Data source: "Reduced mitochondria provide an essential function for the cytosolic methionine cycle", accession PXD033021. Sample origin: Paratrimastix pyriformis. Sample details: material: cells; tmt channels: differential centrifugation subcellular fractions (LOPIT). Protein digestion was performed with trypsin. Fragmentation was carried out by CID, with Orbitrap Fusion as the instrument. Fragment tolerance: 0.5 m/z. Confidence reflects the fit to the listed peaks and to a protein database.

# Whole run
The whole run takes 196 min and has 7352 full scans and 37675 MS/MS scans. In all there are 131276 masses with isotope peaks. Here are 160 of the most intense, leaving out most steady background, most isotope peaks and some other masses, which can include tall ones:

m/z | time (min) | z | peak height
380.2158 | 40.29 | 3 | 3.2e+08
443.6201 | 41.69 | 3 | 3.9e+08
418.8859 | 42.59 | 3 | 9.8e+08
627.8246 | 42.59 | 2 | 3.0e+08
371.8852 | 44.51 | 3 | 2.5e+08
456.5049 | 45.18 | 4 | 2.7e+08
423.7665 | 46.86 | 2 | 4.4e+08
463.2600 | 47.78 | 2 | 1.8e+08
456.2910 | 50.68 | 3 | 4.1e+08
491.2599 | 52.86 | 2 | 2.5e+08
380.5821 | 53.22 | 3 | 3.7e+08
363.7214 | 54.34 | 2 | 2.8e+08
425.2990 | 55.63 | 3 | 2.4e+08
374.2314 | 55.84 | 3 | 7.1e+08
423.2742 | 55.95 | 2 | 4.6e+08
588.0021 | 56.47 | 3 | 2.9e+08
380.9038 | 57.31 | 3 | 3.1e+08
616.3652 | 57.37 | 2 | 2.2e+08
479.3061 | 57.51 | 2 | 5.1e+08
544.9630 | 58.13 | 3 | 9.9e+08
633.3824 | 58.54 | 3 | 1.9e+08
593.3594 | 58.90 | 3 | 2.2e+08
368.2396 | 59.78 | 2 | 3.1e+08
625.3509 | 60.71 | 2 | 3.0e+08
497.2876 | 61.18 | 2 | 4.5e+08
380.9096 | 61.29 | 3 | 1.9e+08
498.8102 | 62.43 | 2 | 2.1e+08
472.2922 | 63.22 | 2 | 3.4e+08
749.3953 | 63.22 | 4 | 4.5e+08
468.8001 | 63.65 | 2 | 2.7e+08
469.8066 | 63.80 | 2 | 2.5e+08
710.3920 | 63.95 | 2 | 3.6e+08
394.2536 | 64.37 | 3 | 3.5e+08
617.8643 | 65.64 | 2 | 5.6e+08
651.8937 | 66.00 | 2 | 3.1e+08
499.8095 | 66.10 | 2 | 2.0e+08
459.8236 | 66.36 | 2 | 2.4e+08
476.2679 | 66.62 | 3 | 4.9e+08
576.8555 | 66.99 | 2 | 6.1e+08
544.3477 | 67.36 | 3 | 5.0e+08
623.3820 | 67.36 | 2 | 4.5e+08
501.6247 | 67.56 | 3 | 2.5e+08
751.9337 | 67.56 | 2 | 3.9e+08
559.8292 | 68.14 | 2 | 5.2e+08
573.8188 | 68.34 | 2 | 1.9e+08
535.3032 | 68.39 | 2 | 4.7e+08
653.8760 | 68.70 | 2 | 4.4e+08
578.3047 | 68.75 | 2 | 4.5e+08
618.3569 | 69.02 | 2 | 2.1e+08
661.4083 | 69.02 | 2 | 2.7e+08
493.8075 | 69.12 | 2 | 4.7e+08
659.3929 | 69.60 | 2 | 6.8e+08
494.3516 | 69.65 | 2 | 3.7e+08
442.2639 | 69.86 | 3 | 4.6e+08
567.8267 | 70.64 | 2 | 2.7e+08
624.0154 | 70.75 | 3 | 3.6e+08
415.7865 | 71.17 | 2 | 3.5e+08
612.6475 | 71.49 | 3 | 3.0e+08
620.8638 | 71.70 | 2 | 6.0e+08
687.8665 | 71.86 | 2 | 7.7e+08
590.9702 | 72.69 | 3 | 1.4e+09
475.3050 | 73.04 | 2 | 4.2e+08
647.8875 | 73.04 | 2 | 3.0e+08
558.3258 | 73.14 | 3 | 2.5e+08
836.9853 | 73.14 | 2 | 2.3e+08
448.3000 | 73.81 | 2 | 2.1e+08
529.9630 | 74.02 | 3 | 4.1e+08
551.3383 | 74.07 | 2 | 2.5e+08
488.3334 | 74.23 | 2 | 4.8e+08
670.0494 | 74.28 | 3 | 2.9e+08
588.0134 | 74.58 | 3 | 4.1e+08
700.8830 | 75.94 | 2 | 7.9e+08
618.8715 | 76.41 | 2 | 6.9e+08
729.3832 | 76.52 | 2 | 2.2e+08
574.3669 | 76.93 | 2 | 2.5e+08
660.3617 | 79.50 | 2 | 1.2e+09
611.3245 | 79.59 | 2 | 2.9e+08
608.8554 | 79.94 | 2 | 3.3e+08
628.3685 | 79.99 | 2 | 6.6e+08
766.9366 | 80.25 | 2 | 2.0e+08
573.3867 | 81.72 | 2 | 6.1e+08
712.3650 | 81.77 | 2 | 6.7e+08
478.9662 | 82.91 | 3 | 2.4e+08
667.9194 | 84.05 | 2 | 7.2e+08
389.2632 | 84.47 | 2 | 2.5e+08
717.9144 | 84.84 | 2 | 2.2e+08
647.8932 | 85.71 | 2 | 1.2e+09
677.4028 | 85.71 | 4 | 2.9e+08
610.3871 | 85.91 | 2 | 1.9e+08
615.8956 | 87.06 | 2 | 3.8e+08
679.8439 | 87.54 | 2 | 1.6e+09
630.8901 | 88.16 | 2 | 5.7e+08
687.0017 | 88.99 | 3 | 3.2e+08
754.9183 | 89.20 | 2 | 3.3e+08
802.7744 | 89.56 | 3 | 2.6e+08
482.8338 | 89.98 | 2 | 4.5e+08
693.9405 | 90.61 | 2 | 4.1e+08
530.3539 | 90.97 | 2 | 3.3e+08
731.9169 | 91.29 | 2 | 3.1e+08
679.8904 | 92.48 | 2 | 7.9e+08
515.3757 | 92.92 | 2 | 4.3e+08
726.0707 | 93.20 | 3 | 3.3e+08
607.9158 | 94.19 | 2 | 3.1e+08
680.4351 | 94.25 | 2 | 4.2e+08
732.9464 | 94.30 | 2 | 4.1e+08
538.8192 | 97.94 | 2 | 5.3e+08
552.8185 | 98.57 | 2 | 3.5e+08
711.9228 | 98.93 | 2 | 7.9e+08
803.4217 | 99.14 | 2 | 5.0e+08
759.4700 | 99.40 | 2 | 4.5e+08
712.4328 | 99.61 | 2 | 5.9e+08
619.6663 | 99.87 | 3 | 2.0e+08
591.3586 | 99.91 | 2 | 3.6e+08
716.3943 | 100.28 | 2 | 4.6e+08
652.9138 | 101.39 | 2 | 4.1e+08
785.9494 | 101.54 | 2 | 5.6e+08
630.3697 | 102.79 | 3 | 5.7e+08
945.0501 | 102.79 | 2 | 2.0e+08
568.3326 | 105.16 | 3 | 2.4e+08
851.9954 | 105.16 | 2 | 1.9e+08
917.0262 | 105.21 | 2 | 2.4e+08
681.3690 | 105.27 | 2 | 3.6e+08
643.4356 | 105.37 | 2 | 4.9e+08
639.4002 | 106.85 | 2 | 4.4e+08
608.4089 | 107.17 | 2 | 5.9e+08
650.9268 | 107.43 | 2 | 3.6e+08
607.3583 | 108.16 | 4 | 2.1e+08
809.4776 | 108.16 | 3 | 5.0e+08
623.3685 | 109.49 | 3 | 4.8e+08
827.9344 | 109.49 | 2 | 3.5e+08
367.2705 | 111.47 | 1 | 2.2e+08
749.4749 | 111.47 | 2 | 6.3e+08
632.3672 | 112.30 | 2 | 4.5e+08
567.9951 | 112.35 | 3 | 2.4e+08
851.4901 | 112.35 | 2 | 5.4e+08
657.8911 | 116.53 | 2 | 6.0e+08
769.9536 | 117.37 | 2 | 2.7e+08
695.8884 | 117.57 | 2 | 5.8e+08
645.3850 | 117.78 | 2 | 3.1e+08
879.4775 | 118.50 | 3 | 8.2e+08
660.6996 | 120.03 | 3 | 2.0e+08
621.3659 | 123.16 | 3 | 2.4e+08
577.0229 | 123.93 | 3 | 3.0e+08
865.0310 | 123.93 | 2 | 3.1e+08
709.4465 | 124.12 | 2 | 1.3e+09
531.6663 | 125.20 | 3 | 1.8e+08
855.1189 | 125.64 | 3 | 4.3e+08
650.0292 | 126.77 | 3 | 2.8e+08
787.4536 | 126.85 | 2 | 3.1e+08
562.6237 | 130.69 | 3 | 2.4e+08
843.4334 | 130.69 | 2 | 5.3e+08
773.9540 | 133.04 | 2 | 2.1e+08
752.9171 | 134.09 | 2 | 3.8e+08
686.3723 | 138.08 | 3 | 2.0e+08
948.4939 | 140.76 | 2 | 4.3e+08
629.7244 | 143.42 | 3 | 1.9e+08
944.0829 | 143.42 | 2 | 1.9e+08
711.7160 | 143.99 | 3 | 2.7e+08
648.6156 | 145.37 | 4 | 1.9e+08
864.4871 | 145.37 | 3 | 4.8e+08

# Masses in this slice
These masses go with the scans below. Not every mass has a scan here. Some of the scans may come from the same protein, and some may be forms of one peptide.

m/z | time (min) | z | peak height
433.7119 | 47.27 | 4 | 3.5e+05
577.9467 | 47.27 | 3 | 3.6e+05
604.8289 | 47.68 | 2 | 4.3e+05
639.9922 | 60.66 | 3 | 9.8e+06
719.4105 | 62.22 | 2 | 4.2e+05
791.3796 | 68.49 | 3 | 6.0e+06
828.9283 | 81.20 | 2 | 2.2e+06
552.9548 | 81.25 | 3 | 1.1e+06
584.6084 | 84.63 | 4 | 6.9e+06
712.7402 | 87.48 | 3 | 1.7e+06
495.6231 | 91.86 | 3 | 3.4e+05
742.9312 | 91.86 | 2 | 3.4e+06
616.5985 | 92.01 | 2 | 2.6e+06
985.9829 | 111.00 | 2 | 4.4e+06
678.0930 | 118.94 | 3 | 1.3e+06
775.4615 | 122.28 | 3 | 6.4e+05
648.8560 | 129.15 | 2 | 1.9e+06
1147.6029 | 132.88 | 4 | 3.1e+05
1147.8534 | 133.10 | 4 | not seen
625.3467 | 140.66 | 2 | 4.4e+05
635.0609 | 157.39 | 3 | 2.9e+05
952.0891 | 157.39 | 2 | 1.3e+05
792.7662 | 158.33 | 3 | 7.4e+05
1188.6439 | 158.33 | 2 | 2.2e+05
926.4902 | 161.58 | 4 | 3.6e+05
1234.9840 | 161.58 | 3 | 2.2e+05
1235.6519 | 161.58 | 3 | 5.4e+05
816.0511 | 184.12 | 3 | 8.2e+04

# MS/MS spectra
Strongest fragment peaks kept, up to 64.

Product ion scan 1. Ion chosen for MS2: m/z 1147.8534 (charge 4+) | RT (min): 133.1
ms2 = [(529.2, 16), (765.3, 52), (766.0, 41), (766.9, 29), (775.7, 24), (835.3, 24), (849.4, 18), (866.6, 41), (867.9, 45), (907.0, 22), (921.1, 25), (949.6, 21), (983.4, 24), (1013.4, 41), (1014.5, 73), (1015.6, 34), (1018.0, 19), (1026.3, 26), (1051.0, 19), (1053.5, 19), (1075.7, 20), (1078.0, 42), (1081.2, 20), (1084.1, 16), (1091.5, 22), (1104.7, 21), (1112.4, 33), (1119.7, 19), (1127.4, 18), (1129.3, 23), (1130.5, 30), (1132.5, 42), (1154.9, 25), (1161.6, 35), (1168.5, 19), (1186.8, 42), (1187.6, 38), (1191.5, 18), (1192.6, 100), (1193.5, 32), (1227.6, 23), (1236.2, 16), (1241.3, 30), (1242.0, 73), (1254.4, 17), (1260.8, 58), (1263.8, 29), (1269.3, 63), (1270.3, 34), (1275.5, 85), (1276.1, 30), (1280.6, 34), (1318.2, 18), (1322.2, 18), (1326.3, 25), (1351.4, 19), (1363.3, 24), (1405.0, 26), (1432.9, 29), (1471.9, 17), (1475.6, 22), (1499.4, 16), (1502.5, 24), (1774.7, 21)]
Best match: (+229.16)-LHALDAQPALRPVINGPNTLGC(+57.02)IC(+57.02)QGYSNTIFTPEYK(+229.16) via the M+1 peak (medium); (+229.16)-LHALDAQPALRPVIN(+0.98)GPNTLGC(+57.02)IC(+57.02)QGYSNTIFTPEYK(+229.16) (very low)
Source protein: Acyl-CoA synthetase (PAPYR_4350, A0ABQ8UNM6), if the peptide is right
Peaks accounted for (top candidate):
  765.3 y4+
  849.4 y5-NH3+
  866.6 y5+
  1013.4 y6+
  1104.7 b19++
  1154.9 b30+++
  1161.6 b20++
  1192.6 b31+++
  1227.6 y8+
  1241.3 y19++ or b32+++
  1260.8 b22-H2O++
  1326.3 b23++
  1405.0 b36+++

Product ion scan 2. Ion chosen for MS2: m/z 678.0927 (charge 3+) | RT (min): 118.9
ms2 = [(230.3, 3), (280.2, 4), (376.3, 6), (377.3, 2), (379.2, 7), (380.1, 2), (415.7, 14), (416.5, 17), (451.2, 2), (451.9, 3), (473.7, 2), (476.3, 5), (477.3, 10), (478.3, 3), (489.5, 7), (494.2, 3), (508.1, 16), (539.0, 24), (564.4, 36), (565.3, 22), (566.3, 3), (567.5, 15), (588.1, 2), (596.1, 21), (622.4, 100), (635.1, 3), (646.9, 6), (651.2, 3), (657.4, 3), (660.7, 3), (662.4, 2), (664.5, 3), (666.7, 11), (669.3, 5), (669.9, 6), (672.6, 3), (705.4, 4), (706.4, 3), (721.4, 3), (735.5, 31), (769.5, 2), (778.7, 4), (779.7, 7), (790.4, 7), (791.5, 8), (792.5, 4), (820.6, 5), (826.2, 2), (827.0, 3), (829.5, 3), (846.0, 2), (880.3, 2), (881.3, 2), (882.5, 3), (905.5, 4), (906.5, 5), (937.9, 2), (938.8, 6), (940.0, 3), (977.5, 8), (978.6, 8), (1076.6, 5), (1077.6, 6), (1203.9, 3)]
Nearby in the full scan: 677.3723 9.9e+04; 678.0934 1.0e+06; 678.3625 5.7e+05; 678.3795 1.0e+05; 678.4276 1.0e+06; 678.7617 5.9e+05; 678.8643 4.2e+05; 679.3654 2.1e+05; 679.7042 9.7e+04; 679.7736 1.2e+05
Best match: (+229.16)-K(+229.16)QDALLDLISTK(+229.16) (high)
Source protein: Syntaxin of plants SYP7 (PAPYR_77, A0ABQ8UWP0)
Peaks accounted for:
  376.3 y1+
  415.7 b3++
  477.3 y2+
  478.3 y2+ isotope
  508.1 b5++
  564.4 y3+
  778.7 b10++
  790.4 y5+
  905.5 y6+

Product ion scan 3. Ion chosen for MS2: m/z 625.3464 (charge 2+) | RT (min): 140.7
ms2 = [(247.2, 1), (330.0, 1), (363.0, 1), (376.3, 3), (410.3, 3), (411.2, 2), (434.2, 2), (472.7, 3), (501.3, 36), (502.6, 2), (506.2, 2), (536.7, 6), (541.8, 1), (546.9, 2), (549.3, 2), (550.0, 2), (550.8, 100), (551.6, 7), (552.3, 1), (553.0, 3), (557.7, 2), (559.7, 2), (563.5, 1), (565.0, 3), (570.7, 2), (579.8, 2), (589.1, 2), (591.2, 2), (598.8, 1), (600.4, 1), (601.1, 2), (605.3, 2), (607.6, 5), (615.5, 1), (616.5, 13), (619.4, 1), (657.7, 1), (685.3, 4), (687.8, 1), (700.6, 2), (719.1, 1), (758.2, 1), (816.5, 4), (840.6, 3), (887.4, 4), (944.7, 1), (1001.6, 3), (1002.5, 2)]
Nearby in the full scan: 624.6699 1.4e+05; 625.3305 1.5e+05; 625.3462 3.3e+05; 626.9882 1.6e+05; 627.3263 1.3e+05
Best match: (+229.16)-TVAALMAGGVM (high)
Source protein: Acyl-CoA synthetase (PAPYR_4350, A0ABQ8UNM6)
Peaks accounted for:
  501.3 b3+
  565.0 y6+
  616.5 parent-H2O++
  685.3 b5+
  816.5 b6+
  887.4 b7+
  1001.6 b9+
  1002.5 b9+ isotope

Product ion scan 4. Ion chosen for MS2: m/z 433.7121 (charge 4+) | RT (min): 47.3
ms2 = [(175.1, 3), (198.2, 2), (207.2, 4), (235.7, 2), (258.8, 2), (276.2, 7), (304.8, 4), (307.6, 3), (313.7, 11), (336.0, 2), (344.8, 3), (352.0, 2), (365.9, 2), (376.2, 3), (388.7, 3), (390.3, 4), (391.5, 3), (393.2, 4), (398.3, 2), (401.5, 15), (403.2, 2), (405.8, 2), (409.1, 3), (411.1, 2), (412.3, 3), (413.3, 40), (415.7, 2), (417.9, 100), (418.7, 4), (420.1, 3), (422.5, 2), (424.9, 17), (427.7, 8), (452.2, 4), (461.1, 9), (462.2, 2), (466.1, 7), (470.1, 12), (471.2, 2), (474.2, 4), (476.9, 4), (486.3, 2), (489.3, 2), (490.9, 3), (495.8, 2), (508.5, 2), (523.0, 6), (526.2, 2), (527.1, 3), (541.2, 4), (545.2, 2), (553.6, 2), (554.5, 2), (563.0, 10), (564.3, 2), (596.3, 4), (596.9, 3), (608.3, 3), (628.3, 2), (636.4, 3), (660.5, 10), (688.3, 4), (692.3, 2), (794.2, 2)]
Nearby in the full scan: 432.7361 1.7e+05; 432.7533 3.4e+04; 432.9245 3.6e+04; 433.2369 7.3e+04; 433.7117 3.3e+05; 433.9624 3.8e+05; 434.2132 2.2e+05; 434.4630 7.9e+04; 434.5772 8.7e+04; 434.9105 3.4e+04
Best match: (+229.16)-C(+57.02)AM(+15.99)ADHLFAGHTR (high)
Source protein: Acyl-CoA synthetase (PAPYR_4350, A0ABQ8UNM6)
Peaks accounted for:
  175.1 y1+
  276.2 y2+
  313.7 y8+++
  344.8 y6++
  401.5 y7++
  413.3 y3+
  424.9 y11+++
  452.2 y4-H2O+
  461.1 b2+
  462.2 b2+ isotope
  470.1 y8++ or y4+
  541.2 y5+
  563.0 y10++
  608.3 b3+
  636.4 y11++
  660.5 b10++
  688.3 y6+
  794.2 b5+

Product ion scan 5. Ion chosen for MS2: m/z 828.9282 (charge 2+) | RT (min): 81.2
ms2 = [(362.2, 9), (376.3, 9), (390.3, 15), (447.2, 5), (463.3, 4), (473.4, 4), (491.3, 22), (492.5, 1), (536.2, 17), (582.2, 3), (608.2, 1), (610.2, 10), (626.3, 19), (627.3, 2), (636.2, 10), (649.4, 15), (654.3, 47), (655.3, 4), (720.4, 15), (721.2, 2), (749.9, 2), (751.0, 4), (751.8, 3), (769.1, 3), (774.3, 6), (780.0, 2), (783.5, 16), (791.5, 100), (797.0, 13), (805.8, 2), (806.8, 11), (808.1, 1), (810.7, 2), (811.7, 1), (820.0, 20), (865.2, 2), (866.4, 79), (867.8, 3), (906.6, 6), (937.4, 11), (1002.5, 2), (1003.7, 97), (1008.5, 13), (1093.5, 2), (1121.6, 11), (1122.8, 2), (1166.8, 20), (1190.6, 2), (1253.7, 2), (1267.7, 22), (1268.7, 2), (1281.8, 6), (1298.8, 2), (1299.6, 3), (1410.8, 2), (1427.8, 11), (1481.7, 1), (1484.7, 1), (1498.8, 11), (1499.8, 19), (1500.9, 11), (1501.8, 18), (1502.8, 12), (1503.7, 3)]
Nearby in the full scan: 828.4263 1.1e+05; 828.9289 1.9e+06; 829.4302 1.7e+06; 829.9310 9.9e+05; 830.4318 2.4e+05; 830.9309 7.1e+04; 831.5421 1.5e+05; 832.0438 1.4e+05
Best match: (+229.16)-C(+57.02)TYPDAALC(+57.02)K(+229.16) (high)
Source protein: Heat shock 70 kDa protein (PAPYR_5840, A0ABQ8UL59)
Peaks accounted for:
  362.2 a1+
  376.3 y1+
  390.3 b1+
  463.3 a2+
  473.4 b2-H2O+
  491.3 b2+
  492.5 b2+ isotope
  536.2 y2+
  626.3 a3+
  636.2 b3-H2O+
  649.4 y3+
  654.3 b3+
  655.3 b3+ isotope
  720.4 y4+
  721.2 y4+ isotope
  774.3 y5-NH3+
  791.5 y5+
  820.0 parent-H2O++
  866.4 b5+
  906.6 y6+
  937.4 b6+
  1003.7 y7+
  1008.5 b7+
  1121.6 b8+
  1166.8 y8+
  1267.7 y9+
  1268.7 y9+ isotope
  1281.8 b9+

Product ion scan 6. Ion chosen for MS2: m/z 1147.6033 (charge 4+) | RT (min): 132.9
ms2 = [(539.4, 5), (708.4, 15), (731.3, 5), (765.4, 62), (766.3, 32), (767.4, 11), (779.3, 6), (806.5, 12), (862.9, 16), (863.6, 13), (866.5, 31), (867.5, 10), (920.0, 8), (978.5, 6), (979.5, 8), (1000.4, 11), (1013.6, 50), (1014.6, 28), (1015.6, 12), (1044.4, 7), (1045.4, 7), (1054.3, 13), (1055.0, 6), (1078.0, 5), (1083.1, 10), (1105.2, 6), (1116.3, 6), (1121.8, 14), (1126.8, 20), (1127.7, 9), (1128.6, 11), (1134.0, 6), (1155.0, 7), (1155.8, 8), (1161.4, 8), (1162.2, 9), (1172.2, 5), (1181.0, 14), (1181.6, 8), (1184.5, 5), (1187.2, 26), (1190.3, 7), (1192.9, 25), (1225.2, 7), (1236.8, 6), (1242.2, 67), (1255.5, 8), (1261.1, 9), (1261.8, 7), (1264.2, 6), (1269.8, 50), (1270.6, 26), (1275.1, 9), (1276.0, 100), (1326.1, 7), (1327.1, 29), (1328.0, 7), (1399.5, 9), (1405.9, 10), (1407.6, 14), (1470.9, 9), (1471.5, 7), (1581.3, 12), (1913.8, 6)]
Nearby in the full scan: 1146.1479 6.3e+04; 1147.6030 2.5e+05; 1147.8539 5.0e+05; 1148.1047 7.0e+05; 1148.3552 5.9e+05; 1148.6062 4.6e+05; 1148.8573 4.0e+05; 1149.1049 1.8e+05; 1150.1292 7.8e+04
Best match: (+229.16)-LHALDAQPALRPVINGPNTLGC(+57.02)IC(+57.02)QGYSNTIFTPEYK(+229.16) (high)
Source protein: Acyl-CoA synthetase (PAPYR_4350, A0ABQ8UNM6)
Peaks accounted for:
  539.4 y2+
  708.4 b11++
  765.4 y4+
  766.3 y4+ isotope
  779.3 b5+
  806.5 b13++
  862.9 b14++
  866.5 y5+
  867.5 y5+ isotope
  920.0 b15++
  978.5 b7+
  1013.6 y6+
  1014.6 y6+ isotope
  1054.3 b18++
  1083.1 b28+++
  1126.8 y7+
  1127.7 y7+ isotope
  1128.6 b9-H2O+
  1134.0 y17++
  1161.4 b20++
  1181.0 b21-H2O++
  1181.6 y18-H2O++ or b21-NH3++
  1261.1 b22-H2O++ or b22-NH3++
  1269.8 b22++
  1275.1 b33+++

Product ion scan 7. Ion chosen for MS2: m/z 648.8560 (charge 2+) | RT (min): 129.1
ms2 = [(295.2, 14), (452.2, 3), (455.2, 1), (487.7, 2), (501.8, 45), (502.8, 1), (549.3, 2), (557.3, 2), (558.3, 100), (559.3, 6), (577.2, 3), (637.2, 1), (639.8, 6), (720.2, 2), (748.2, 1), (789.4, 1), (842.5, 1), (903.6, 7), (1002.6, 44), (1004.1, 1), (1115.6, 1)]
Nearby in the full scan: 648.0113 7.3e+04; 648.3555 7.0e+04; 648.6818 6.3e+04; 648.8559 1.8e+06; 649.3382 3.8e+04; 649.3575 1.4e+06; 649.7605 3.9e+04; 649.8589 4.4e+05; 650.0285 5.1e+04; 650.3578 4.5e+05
Best match: (+229.16)-IYAPDGGVIY (high)
Source protein: Copii-coated vesicle protein (PAPYR_4655, A0ABQ8UJE8)
Peaks accounted for:
  295.2 y2+
  577.2 b3+
  639.8 parent-H2O++
  720.2 y7+
  789.4 b5+
  903.6 b7+
  1002.6 b8+
  1115.6 b9+

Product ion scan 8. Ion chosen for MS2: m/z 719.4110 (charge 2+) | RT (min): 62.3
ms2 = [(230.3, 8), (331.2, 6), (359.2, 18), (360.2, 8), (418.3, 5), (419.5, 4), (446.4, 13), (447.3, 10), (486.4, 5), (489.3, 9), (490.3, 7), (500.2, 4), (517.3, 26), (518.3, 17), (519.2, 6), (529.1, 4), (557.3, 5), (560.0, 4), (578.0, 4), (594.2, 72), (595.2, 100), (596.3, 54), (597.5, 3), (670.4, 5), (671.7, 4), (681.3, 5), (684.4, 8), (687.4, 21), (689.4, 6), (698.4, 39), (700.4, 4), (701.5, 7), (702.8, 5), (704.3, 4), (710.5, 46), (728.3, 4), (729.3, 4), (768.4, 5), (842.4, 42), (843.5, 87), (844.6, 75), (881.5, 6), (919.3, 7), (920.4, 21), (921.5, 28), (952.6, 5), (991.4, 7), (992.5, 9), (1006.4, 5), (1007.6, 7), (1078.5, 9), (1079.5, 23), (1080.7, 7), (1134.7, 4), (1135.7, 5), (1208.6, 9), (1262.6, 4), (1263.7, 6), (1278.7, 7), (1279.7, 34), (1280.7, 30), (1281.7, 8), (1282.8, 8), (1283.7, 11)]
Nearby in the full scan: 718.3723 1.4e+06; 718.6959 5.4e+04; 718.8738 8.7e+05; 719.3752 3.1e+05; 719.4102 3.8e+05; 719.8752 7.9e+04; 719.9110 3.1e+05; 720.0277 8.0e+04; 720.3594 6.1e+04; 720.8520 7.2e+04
Best match: (+229.16)-QQALSSSMK(+229.16) (medium); (+229.16)-ESYTQRIRR (very low)
Source protein: RRM domain-containing protein (PAPYR_10879, A0ABQ8U8U7), if the peptide is right
Peaks accounted for (top candidate):
  359.2 y1-NH3+
  486.4 b2+
  489.3 y2-H2O+
  557.3 b3+
  594.2 y3+
  670.4 b4+
  681.3 y4+
  710.5 parent-H2O++
  768.4 y5+
  881.5 y6+
  952.6 y7+

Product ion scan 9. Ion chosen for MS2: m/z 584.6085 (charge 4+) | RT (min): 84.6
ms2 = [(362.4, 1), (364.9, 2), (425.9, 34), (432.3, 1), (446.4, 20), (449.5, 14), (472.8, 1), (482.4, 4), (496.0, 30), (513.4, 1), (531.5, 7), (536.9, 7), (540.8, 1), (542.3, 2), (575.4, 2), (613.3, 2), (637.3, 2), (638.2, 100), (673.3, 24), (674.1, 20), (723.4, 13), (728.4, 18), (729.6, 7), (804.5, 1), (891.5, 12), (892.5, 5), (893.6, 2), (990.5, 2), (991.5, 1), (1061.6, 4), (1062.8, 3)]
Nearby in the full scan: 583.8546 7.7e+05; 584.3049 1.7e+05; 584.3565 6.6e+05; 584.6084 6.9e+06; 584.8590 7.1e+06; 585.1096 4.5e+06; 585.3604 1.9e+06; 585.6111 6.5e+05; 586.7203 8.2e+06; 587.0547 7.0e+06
Best match: (+229.16)-AVAAADYVAPPK(+229.16)PLHK(+229.16) (high)
Source protein: Acyl-CoA synthetase (PAPYR_4350, A0ABQ8UNM6)
Peaks accounted for:
  446.4 b7++
  449.5 y8+++
  482.4 y9+++
  496.0 b8++
  531.5 b9++
  536.9 y10+++
  542.3 b4+
  613.3 b5+
  638.2 y7++
  673.3 y8++ or y15-H2O+++
  723.4 y4+
  728.4 b6+
  729.6 b6+ isotope
  891.5 b7+
  892.5 b7+ isotope
  990.5 b8+
  991.5 b8+ isotope
  1061.6 b9+
  1062.8 b9+ isotope

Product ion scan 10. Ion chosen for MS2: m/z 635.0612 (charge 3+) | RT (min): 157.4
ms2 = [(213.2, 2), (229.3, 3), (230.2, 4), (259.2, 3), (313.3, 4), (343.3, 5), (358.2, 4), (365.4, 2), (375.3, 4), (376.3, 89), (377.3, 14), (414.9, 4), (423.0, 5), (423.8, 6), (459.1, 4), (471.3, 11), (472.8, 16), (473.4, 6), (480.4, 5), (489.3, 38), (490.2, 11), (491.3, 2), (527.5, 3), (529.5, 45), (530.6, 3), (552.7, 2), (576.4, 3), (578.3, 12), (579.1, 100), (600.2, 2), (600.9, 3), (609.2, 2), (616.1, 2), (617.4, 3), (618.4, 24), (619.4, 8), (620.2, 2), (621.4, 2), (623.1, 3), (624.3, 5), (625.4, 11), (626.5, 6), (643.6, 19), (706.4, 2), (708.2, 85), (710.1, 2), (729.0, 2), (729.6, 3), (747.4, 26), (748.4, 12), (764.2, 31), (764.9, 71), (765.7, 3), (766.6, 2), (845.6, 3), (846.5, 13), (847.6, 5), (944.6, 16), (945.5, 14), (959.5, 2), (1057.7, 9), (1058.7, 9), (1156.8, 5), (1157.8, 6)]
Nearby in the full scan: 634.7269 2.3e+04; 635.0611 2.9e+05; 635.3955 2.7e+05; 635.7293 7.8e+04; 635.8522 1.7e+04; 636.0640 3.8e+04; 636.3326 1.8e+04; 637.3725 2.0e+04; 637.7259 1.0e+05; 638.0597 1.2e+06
Best match: (+229.16)-IALGFGGVLVEELK(+229.16) (high)
Source protein: Acyl-CoA synthetase (PAPYR_4350, A0ABQ8UNM6)
Peaks accounted for:
  343.3 b1+
  376.3 y1+
  377.3 y1+ isotope
  471.3 y2-H2O+ or y6-H2O++
  472.8 b8++
  480.4 y6++
  489.3 y2+
  490.2 y2+ isotope
  527.5 b3+
  529.5 b9++
  579.1 b10++
  618.4 y3+
  619.4 y3+ isotope
  643.6 b11++
  708.2 b12++
  747.4 y4+
  748.4 y4+ isotope
  764.9 b13++
  845.6 b7+
  846.5 y5+
  847.6 y5+ isotope
  944.6 b8+
  959.5 y6+
  1057.7 b9+
  1156.8 b10+

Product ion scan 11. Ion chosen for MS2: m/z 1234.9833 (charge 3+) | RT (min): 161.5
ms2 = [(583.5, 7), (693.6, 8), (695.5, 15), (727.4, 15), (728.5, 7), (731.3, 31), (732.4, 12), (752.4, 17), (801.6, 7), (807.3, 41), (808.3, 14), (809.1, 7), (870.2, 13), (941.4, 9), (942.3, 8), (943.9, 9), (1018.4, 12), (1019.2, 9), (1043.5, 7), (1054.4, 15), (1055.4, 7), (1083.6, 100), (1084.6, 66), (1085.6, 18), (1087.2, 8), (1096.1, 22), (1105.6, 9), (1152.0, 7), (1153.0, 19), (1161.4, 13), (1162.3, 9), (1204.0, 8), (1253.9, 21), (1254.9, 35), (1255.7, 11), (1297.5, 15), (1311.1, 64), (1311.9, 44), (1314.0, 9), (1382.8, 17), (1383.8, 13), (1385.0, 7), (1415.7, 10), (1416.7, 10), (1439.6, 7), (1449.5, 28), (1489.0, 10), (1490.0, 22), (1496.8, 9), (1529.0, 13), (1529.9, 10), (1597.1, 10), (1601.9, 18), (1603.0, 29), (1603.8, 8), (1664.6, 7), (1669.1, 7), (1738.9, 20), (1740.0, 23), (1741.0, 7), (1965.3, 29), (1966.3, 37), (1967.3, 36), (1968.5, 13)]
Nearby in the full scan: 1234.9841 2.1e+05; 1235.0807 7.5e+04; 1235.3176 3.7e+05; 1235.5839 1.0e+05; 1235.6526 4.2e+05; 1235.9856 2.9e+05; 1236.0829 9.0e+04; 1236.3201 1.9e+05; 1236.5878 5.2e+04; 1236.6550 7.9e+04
Best match: (+229.16)-FASSANPPAMWVLHPAEATIEGIPC(+57.02)VPSLAALR (fairly high)
Source protein: Acyl-CoA synthetase (PAPYR_4350, A0ABQ8UNM6)
Peaks accounted for:
  693.6 b5+
  695.5 b11++ or y20-H2O+++
  727.4 y7+
  728.5 y7+ isotope
  801.6 b13++
  807.3 b6+
  808.3 b6+ isotope
  870.2 b14++
  1018.4 b17++
  1054.4 b18++ or b9-H2O+
  1083.6 y10+
  1084.6 y10+ isotope
  1161.4 b20++
  1253.9 y12+ or b22++
  1311.1 b23++
  1382.8 y13+
  1383.8 y13+ isotope
  1489.0 b26++
  1496.8 y28-H2O++
  1597.1 y15+
  1601.9 b13+
  1738.9 b14+
  1740.0 b14+ isotope
  1965.3 y19+
  1966.3 y19+ isotope

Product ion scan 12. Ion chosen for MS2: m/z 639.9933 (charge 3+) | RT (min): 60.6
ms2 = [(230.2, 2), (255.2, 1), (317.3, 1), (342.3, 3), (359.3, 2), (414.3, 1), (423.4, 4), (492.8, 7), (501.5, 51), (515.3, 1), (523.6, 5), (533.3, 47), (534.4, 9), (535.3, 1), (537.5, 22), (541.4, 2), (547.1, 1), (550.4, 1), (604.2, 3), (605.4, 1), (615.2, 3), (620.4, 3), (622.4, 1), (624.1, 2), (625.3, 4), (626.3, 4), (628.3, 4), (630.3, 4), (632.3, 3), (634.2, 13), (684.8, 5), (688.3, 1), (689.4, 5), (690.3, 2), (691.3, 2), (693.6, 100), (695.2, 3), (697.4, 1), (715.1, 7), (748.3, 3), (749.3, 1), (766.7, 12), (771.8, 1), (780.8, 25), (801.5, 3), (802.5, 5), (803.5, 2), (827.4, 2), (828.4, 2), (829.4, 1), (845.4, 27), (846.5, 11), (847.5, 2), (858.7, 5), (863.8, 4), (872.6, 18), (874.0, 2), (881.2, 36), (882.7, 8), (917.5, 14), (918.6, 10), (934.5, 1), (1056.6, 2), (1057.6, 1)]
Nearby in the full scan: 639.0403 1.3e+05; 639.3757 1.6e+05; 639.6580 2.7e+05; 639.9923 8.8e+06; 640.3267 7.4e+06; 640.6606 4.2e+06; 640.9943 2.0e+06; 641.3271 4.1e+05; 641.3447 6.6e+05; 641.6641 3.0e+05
Best match: (+229.16)-STDVGLDRPGSGGMPSR (high)
Source protein: Syntaxin of plants SYP7 (PAPYR_77, A0ABQ8UWP0)
Peaks accounted for:
  342.3 y3-NH3+
  359.3 y3+
  423.4 y9++
  501.5 y10++
  533.3 b3+
  534.4 b3+ isotope
  537.5 b8++
  604.2 y6+
  605.4 y6+ isotope
  632.3 b4+
  634.2 parent-H2O+++
  689.4 b5+
  690.3 b5+ isotope
  693.6 y14++
  715.1 b13++
  748.3 y8+
  749.3 y8+ isotope
  780.8 b14++
  801.5 y16++
  802.5 b6+
  803.5 b6+ isotope
  845.4 y9+
  846.5 y9+ isotope
  872.6 b16++
  917.5 b7+
  918.6 b7+ isotope

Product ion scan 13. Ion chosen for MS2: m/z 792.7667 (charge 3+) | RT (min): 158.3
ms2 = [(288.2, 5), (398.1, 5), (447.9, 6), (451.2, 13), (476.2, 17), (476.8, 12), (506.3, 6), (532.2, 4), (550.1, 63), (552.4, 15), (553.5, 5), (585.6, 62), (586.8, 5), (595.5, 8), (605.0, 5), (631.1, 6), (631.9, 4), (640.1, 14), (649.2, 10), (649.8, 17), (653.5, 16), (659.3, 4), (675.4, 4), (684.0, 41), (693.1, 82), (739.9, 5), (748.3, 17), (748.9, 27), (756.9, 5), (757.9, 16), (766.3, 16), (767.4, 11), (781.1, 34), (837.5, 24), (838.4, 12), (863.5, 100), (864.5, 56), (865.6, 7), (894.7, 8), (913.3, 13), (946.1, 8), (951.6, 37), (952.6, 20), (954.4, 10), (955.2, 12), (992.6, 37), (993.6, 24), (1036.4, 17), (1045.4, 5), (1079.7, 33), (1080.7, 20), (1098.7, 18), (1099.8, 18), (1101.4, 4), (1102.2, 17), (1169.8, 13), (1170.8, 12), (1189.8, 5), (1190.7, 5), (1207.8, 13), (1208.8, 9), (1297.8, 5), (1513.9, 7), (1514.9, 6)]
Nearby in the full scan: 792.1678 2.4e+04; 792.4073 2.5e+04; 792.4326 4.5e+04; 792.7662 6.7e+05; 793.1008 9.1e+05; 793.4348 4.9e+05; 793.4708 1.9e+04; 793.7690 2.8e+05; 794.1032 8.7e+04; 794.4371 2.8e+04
Best match: (+229.16)-YIFLAGGFAQSEPLTTYLR (high)
Source protein: Heat shock 70 kDa protein (PAPYR_5840, A0ABQ8UL59)
Peaks accounted for:
  288.2 y2+
  451.2 y3+
  506.3 b2+
  550.1 b8++
  552.4 y4+
  553.5 y4+ isotope
  585.6 b9++
  595.5 y10-H2O++
  631.1 y11-H2O++
  640.1 y11++
  649.8 b10++
  653.5 y5+ or b3+
  684.0 b11-H2O++
  693.1 b11++
  757.9 b12++
  766.3 y6+ or b4+
  837.5 b5+
  838.4 b5+ isotope
  863.5 y7+
  864.5 y7+ isotope
  894.7 b6+
  913.3 b15++
  951.6 b7+
  952.6 b7+ isotope
  992.6 y8+
  993.6 y8+ isotope
  1045.4 b17++
  1079.7 y9+
  1080.7 y9+ isotope
  1098.7 b8+
  1169.8 b9+
  1190.7 y10-NH3+
  1207.8 y10+
  1208.8 y10+ isotope
  1297.8 b10+
  1513.9 b12+
  1514.9 b12+ isotope

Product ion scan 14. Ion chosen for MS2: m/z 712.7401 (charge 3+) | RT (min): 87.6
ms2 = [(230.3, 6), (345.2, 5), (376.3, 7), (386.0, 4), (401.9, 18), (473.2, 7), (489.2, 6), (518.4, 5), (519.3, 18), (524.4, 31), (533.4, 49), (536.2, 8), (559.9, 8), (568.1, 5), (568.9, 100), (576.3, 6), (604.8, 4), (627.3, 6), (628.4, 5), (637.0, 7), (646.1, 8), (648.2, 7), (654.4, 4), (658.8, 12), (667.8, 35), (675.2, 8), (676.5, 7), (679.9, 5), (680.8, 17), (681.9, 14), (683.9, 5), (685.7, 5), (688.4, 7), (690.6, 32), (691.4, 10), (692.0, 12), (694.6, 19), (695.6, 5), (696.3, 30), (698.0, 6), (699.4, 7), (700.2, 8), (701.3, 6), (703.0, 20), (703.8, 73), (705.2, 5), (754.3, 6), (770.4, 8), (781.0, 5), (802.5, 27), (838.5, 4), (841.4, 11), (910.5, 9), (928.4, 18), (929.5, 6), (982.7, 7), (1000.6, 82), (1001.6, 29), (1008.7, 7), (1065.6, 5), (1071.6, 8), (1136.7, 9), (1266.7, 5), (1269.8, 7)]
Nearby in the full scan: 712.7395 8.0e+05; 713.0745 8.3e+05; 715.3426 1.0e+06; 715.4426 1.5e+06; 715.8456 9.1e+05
Best match: (+229.16)-DQILAASHAPTPESIK(+229.16) (high)
Source protein: Syntaxin of plants SYP7 (PAPYR_77, A0ABQ8UWP0)
Peaks accounted for:
  345.2 b1+
  376.3 y1+
  401.9 y5++
  473.2 b2+
  524.4 b8-H2O++
  533.4 b8++
  536.2 y8++
  559.9 b9-H2O++
  568.9 b9++
  576.3 y3+
  604.8 y9++
  648.2 y10++
  658.8 b11-H2O++
  667.8 b11++
  683.9 y11++
  688.4 y4-NH3+
  699.4 b4+
  770.4 b5+
  781.0 b13++
  802.5 y5+
  841.4 b6+
  910.5 b7-H2O+
  928.4 b7+
  929.5 b7+ isotope
  1000.6 y7+
  1001.6 y7+ isotope
  1065.6 b8+
  1071.6 y8+
  1136.7 b9+

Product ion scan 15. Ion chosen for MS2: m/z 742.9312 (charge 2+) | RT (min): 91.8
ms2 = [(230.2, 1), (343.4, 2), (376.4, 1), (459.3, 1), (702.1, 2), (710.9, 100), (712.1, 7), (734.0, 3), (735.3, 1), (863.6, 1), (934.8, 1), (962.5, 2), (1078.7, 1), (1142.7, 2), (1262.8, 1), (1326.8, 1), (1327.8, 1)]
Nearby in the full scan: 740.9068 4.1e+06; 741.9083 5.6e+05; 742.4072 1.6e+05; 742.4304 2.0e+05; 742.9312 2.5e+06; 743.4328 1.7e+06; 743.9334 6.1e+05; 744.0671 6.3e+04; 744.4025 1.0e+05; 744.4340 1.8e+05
Best match: (+229.16)-LSGTFQVM(+15.99)K(+229.16) (fairly high)
Source protein: Copii-coated vesicle protein (PAPYR_4655, A0ABQ8UJE8)
Peaks accounted for:
  376.4 y1+
  734.0 parent-H2O++
  863.6 b6+

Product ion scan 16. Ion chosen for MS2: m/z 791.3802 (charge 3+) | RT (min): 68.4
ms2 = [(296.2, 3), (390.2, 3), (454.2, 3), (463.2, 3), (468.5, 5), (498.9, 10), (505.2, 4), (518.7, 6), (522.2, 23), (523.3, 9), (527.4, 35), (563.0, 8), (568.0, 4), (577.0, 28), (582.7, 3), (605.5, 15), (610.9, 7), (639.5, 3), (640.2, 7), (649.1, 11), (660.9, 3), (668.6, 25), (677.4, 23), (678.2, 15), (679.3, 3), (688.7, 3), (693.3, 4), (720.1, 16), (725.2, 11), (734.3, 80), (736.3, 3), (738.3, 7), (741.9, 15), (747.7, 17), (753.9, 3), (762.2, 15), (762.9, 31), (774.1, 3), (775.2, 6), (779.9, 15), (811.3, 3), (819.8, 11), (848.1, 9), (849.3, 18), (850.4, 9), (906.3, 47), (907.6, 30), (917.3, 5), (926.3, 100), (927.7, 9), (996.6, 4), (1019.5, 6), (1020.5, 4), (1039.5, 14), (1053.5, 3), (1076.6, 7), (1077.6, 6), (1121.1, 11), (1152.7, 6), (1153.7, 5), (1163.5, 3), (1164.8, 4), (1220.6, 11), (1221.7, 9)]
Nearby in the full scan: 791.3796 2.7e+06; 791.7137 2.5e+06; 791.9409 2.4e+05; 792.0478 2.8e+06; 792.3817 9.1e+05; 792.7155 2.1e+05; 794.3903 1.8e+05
Best match: (+229.16)-HTPMDNAGVGSGIGGGGRPEYN (high)
Source protein: RRM domain-containing protein (PAPYR_10879, A0ABQ8U8U7)
Peaks accounted for:
  296.2 y2+
  463.2 b6++
  498.9 b7++
  505.2 y4-NH3+
  522.2 y4+
  523.3 y4+ isotope
  527.4 b8++
  577.0 b9++
  605.5 b10++
  610.9 y13++
  649.1 b11++
  677.4 b12++
  688.7 y15++
  734.3 b13++
  747.7 b21+++
  762.2 b14++
  811.3 b5+
  819.8 b16++
  848.1 b17++
  849.3 y8+
  850.4 y8+ isotope
  906.3 y9+
  926.3 b18++
  996.6 b7+
  1019.5 y10+
  1020.5 y10+ isotope
  1039.5 b20++
  1053.5 b8+
  1076.6 y11+
  1163.5 y12+
  1220.6 y13+
  1221.7 y13+ isotope

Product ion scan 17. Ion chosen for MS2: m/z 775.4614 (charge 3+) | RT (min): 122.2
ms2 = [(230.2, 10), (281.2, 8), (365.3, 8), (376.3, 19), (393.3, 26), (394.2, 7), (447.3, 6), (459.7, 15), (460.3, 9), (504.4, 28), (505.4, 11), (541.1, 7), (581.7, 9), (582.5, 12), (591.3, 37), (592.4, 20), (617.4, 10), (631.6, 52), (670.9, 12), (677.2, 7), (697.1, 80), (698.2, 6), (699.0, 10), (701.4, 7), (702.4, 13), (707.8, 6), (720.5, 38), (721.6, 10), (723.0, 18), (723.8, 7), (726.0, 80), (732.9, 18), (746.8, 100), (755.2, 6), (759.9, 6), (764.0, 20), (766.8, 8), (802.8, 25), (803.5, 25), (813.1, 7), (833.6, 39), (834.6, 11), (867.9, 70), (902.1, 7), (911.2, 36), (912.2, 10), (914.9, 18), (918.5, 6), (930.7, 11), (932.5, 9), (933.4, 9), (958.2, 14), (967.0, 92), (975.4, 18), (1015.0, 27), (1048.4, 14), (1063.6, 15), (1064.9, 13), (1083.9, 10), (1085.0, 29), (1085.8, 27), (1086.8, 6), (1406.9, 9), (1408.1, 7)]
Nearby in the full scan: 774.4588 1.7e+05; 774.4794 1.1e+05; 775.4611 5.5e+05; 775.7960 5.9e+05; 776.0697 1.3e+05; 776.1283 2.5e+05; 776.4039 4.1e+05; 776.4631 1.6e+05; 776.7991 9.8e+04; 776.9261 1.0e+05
Best match: (+229.16)-YPAK(+229.16)PFVMVLESGAK(+229.16) (high)
Source protein: Acyl-CoA synthetase (PAPYR_4350, A0ABQ8UNM6)
Peaks accounted for:
  281.2 b3++
  365.3 a1+
  376.3 y1+
  393.3 b1+
  394.2 b1+ isotope
  447.3 y2+
  504.4 y3+
  505.4 y3+ isotope
  581.7 y9++ or b6++
  591.3 y4+
  631.6 b7++
  697.1 b8++
  702.4 y5-H2O+
  720.5 y5+
  721.6 y5+ isotope
  746.8 b9++
  833.6 y6+
  834.6 y6+ isotope
  867.9 b11++
  902.1 b12-H2O++
  911.2 b12++
  930.7 b13-H2O++
  932.5 y7+
  967.0 y14++
  975.4 b14++
  1063.6 y8+
  1406.9 y11+

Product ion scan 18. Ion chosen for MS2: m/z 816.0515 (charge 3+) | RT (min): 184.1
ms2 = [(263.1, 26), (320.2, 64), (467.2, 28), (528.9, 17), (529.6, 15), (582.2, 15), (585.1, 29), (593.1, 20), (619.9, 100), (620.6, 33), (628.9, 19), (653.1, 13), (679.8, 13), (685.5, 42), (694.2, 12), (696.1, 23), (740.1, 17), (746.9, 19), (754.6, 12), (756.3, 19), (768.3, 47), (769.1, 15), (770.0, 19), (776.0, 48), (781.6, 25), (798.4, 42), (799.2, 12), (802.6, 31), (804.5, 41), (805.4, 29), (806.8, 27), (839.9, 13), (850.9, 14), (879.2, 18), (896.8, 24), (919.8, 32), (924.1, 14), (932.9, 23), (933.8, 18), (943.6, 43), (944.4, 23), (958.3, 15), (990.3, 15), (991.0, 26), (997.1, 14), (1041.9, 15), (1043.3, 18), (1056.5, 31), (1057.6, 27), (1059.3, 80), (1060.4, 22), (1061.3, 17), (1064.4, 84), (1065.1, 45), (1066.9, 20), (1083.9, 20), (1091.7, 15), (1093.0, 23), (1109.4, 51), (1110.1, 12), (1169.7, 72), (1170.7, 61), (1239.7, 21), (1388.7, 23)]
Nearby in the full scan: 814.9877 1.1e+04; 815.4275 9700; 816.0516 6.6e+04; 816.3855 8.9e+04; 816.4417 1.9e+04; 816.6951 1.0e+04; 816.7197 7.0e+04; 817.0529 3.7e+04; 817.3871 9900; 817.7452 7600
Best match: (+229.16)-GELGDEILLSMYQDADFGPM(+15.99) (high)
Source protein: Acyl-CoA synthetase (PAPYR_4350, A0ABQ8UNM6)
Peaks accounted for:
  263.1 y2+
  320.2 y3+
  467.2 y4+
  582.2 y5+
  619.9 b10-H2O++
  628.9 b10++
  653.1 y6+
  685.5 b11-H2O++
  694.2 b11++
  768.3 y7+
  769.1 y7+ isotope
  776.0 b12++
  839.9 b13++
  924.1 b15-H2O++
  932.9 b15++
  943.6 b7+
  944.4 b7+ isotope
  1056.5 b8+
  1059.3 y9+
  1060.4 y9+ isotope
  1064.4 b17++
  1093.0 b18++
  1169.7 b9+
  1170.7 b9+ isotope

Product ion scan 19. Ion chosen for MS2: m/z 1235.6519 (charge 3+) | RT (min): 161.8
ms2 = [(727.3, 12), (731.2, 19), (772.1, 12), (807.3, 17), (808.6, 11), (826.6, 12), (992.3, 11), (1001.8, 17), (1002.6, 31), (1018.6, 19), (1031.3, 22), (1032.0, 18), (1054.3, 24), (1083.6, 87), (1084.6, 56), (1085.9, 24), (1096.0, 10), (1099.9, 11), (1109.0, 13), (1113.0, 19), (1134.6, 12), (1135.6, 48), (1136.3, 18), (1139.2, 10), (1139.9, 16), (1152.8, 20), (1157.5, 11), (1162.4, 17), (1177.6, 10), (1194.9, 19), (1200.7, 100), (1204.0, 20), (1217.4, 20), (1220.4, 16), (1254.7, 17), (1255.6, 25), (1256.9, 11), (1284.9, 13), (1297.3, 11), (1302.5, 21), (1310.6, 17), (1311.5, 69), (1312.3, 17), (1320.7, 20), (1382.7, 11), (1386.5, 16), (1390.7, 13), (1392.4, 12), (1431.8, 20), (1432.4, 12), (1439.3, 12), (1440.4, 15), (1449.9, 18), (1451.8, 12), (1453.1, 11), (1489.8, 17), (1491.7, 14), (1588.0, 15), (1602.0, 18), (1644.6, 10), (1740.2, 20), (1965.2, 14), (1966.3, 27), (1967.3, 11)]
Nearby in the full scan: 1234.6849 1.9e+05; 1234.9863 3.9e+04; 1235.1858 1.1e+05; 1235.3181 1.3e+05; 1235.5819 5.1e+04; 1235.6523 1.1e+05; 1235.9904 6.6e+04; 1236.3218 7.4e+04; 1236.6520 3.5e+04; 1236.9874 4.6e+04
Best match: (+229.16)-FASSANPPAMWVLHPAEATIEGIPC(+57.02)VPSLAALR via the M+2 peak (fairly high)
Source protein: Acyl-CoA synthetase (PAPYR_4350, A0ABQ8UNM6)
Peaks accounted for:
  808.6 y8-H2O+
  826.6 y8+
  1001.8 b8+
  1018.6 b17++
  1054.3 b18++
  1083.6 y10+
  1084.6 y10+ isotope
  1382.7 y13+
  1439.3 b25++
  1602.0 b13+
  1965.2 y19+

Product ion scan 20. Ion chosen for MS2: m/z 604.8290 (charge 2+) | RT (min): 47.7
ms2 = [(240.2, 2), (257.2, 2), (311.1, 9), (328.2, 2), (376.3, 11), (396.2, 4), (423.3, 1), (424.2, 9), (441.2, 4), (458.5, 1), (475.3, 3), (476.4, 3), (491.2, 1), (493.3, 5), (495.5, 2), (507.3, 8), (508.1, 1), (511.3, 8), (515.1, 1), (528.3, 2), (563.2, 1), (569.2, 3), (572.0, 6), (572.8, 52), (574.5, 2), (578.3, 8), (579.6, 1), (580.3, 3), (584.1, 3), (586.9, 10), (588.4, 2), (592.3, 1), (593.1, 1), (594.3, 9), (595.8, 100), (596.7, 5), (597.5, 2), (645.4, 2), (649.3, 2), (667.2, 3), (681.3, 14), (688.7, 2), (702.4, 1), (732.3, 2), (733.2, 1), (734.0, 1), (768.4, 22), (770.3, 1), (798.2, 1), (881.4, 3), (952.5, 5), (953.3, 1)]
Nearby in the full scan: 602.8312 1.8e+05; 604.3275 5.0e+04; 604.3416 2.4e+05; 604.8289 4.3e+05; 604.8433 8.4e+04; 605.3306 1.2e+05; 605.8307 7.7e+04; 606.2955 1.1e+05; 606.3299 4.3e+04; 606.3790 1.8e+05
Best match: QQALSSSMK(+229.16) (high)
Source protein: RRM domain-containing protein (PAPYR_10879, A0ABQ8U8U7)
Peaks accounted for:
  240.2 b2-NH3+
  311.1 b3-NH3+
  376.3 y1+
  424.2 b4-NH3+
  441.2 b4+
  507.3 y2+
  508.1 y2+ isotope
  511.3 b5-NH3+
  594.3 y3+
  595.8 parent-H2O++
  681.3 y4+
  768.4 y5+
  881.4 y6+
  952.5 y7+

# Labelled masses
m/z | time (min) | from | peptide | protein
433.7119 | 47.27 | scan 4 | (+229.16)-C(+57.02)AM(+15.99)ADHLFAGHTR | Acyl-CoA synthetase (A0ABQ8UNM6)
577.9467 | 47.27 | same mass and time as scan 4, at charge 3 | (+229.16)-C(+57.02)AM(+15.99)ADHLFAGHTR | Acyl-CoA synthetase (A0ABQ8UNM6)
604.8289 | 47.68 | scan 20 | QQALSSSMK(+229.16) | RRM domain-containing protein (A0ABQ8U8U7)
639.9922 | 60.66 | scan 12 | (+229.16)-STDVGLDRPGSGGMPSR | Syntaxin of plants SYP7 (A0ABQ8UWP0)
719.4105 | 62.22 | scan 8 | (+229.16)-QQALSSSMK(+229.16) (uncertain) | RRM domain-containing protein (A0ABQ8U8U7), if the peptide is right
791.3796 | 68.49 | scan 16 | (+229.16)-HTPMDNAGVGSGIGGGGRPEYN | RRM domain-containing protein (A0ABQ8U8U7)
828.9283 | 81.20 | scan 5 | (+229.16)-C(+57.02)TYPDAALC(+57.02)K(+229.16) | Heat shock 70 kDa protein (A0ABQ8UL59)
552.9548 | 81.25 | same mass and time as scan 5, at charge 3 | (+229.16)-C(+57.02)TYPDAALC(+57.02)K(+229.16) | Heat shock 70 kDa protein (A0ABQ8UL59)
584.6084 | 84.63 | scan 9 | (+229.16)-AVAAADYVAPPK(+229.16)PLHK(+229.16) | Acyl-CoA synthetase (A0ABQ8UNM6)
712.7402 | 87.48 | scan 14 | (+229.16)-DQILAASHAPTPESIK(+229.16) | Syntaxin of plants SYP7 (A0ABQ8UWP0)
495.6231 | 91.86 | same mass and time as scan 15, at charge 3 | (+229.16)-LSGTFQVM(+15.99)K(+229.16) | Copii-coated vesicle protein (A0ABQ8UJE8)
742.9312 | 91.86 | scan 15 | (+229.16)-LSGTFQVM(+15.99)K(+229.16) | Copii-coated vesicle protein (A0ABQ8UJE8)
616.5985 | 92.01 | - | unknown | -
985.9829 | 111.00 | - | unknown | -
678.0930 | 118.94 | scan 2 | (+229.16)-K(+229.16)QDALLDLISTK(+229.16) | Syntaxin of plants SYP7 (A0ABQ8UWP0)
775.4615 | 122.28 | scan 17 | (+229.16)-YPAK(+229.16)PFVMVLESGAK(+229.16) | Acyl-CoA synthetase (A0ABQ8UNM6)
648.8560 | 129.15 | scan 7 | (+229.16)-IYAPDGGVIY | Copii-coated vesicle protein (A0ABQ8UJE8)
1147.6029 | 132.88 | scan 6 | (+229.16)-LHALDAQPALRPVINGPNTLGC(+57.02)IC(+57.02)QGYSNTIFTPEYK(+229.16) | Acyl-CoA synthetase (A0ABQ8UNM6)
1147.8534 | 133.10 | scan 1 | (+229.16)-LHALDAQPALRPVINGPNTLGC(+57.02)IC(+57.02)QGYSNTIFTPEYK(+229.16) via the M+1 peak (uncertain) | Acyl-CoA synthetase (A0ABQ8UNM6), if the peptide is right
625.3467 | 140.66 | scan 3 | (+229.16)-TVAALMAGGVM | Acyl-CoA synthetase (A0ABQ8UNM6)
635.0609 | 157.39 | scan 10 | (+229.16)-IALGFGGVLVEELK(+229.16) | Acyl-CoA synthetase (A0ABQ8UNM6)
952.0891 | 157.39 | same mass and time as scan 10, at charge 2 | (+229.16)-IALGFGGVLVEELK(+229.16) | Acyl-CoA synthetase (A0ABQ8UNM6)
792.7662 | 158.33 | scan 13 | (+229.16)-YIFLAGGFAQSEPLTTYLR | Heat shock 70 kDa protein (A0ABQ8UL59)
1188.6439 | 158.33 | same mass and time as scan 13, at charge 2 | (+229.16)-YIFLAGGFAQSEPLTTYLR | Heat shock 70 kDa protein (A0ABQ8UL59)
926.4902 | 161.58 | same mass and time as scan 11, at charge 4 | (+229.16)-FASSANPPAMWVLHPAEATIEGIPC(+57.02)VPSLAALR | Acyl-CoA synthetase (A0ABQ8UNM6)
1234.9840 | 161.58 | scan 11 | (+229.16)-FASSANPPAMWVLHPAEATIEGIPC(+57.02)VPSLAALR | Acyl-CoA synthetase (A0ABQ8UNM6)
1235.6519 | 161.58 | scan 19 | (+229.16)-FASSANPPAMWVLHPAEATIEGIPC(+57.02)VPSLAALR via the M+2 peak | Acyl-CoA synthetase (A0ABQ8UNM6)
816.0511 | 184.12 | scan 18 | (+229.16)-GELGDEILLSMYQDADFGPM(+15.99) | Acyl-CoA synthetase (A0ABQ8UNM6)

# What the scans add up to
- Scans 2, 12 and 14: 3 peptides of Syntaxin of plants SYP7 (PAPYR_77, A0ABQ8UWP0). These scans cover residues 57-72, 180-196 and 271-282 of its 333 residues.
- Scans 3, 4, 6, 9, 10, 11, 17, 18 and 19: 8 peptides of Acyl-CoA synthetase (PAPYR_4350, A0ABQ8UNM6). These scans cover residues 131-164, 265-280, 342-374, 434-470, 652-664, 766-780 and 784-794 of its 818 residues. Scan 1 may belong here too.
- Scans 5 and 13: 2 peptides of Heat shock 70 kDa protein (PAPYR_5840, A0ABQ8UL59). These scans cover residues 399-417 and 533-542 of its 593 residues.
- Scans 7 and 15: 2 peptides of Copii-coated vesicle protein (PAPYR_4655, A0ABQ8UJE8). These scans cover residues 41-49 and 59-68 of its 196 residues.
- Scans 16 and 20: 2 peptides of RRM domain-containing protein (PAPYR_10879, A0ABQ8U8U7). These scans cover residues 758-788 of its 790 residues. Scan 8 may belong here too.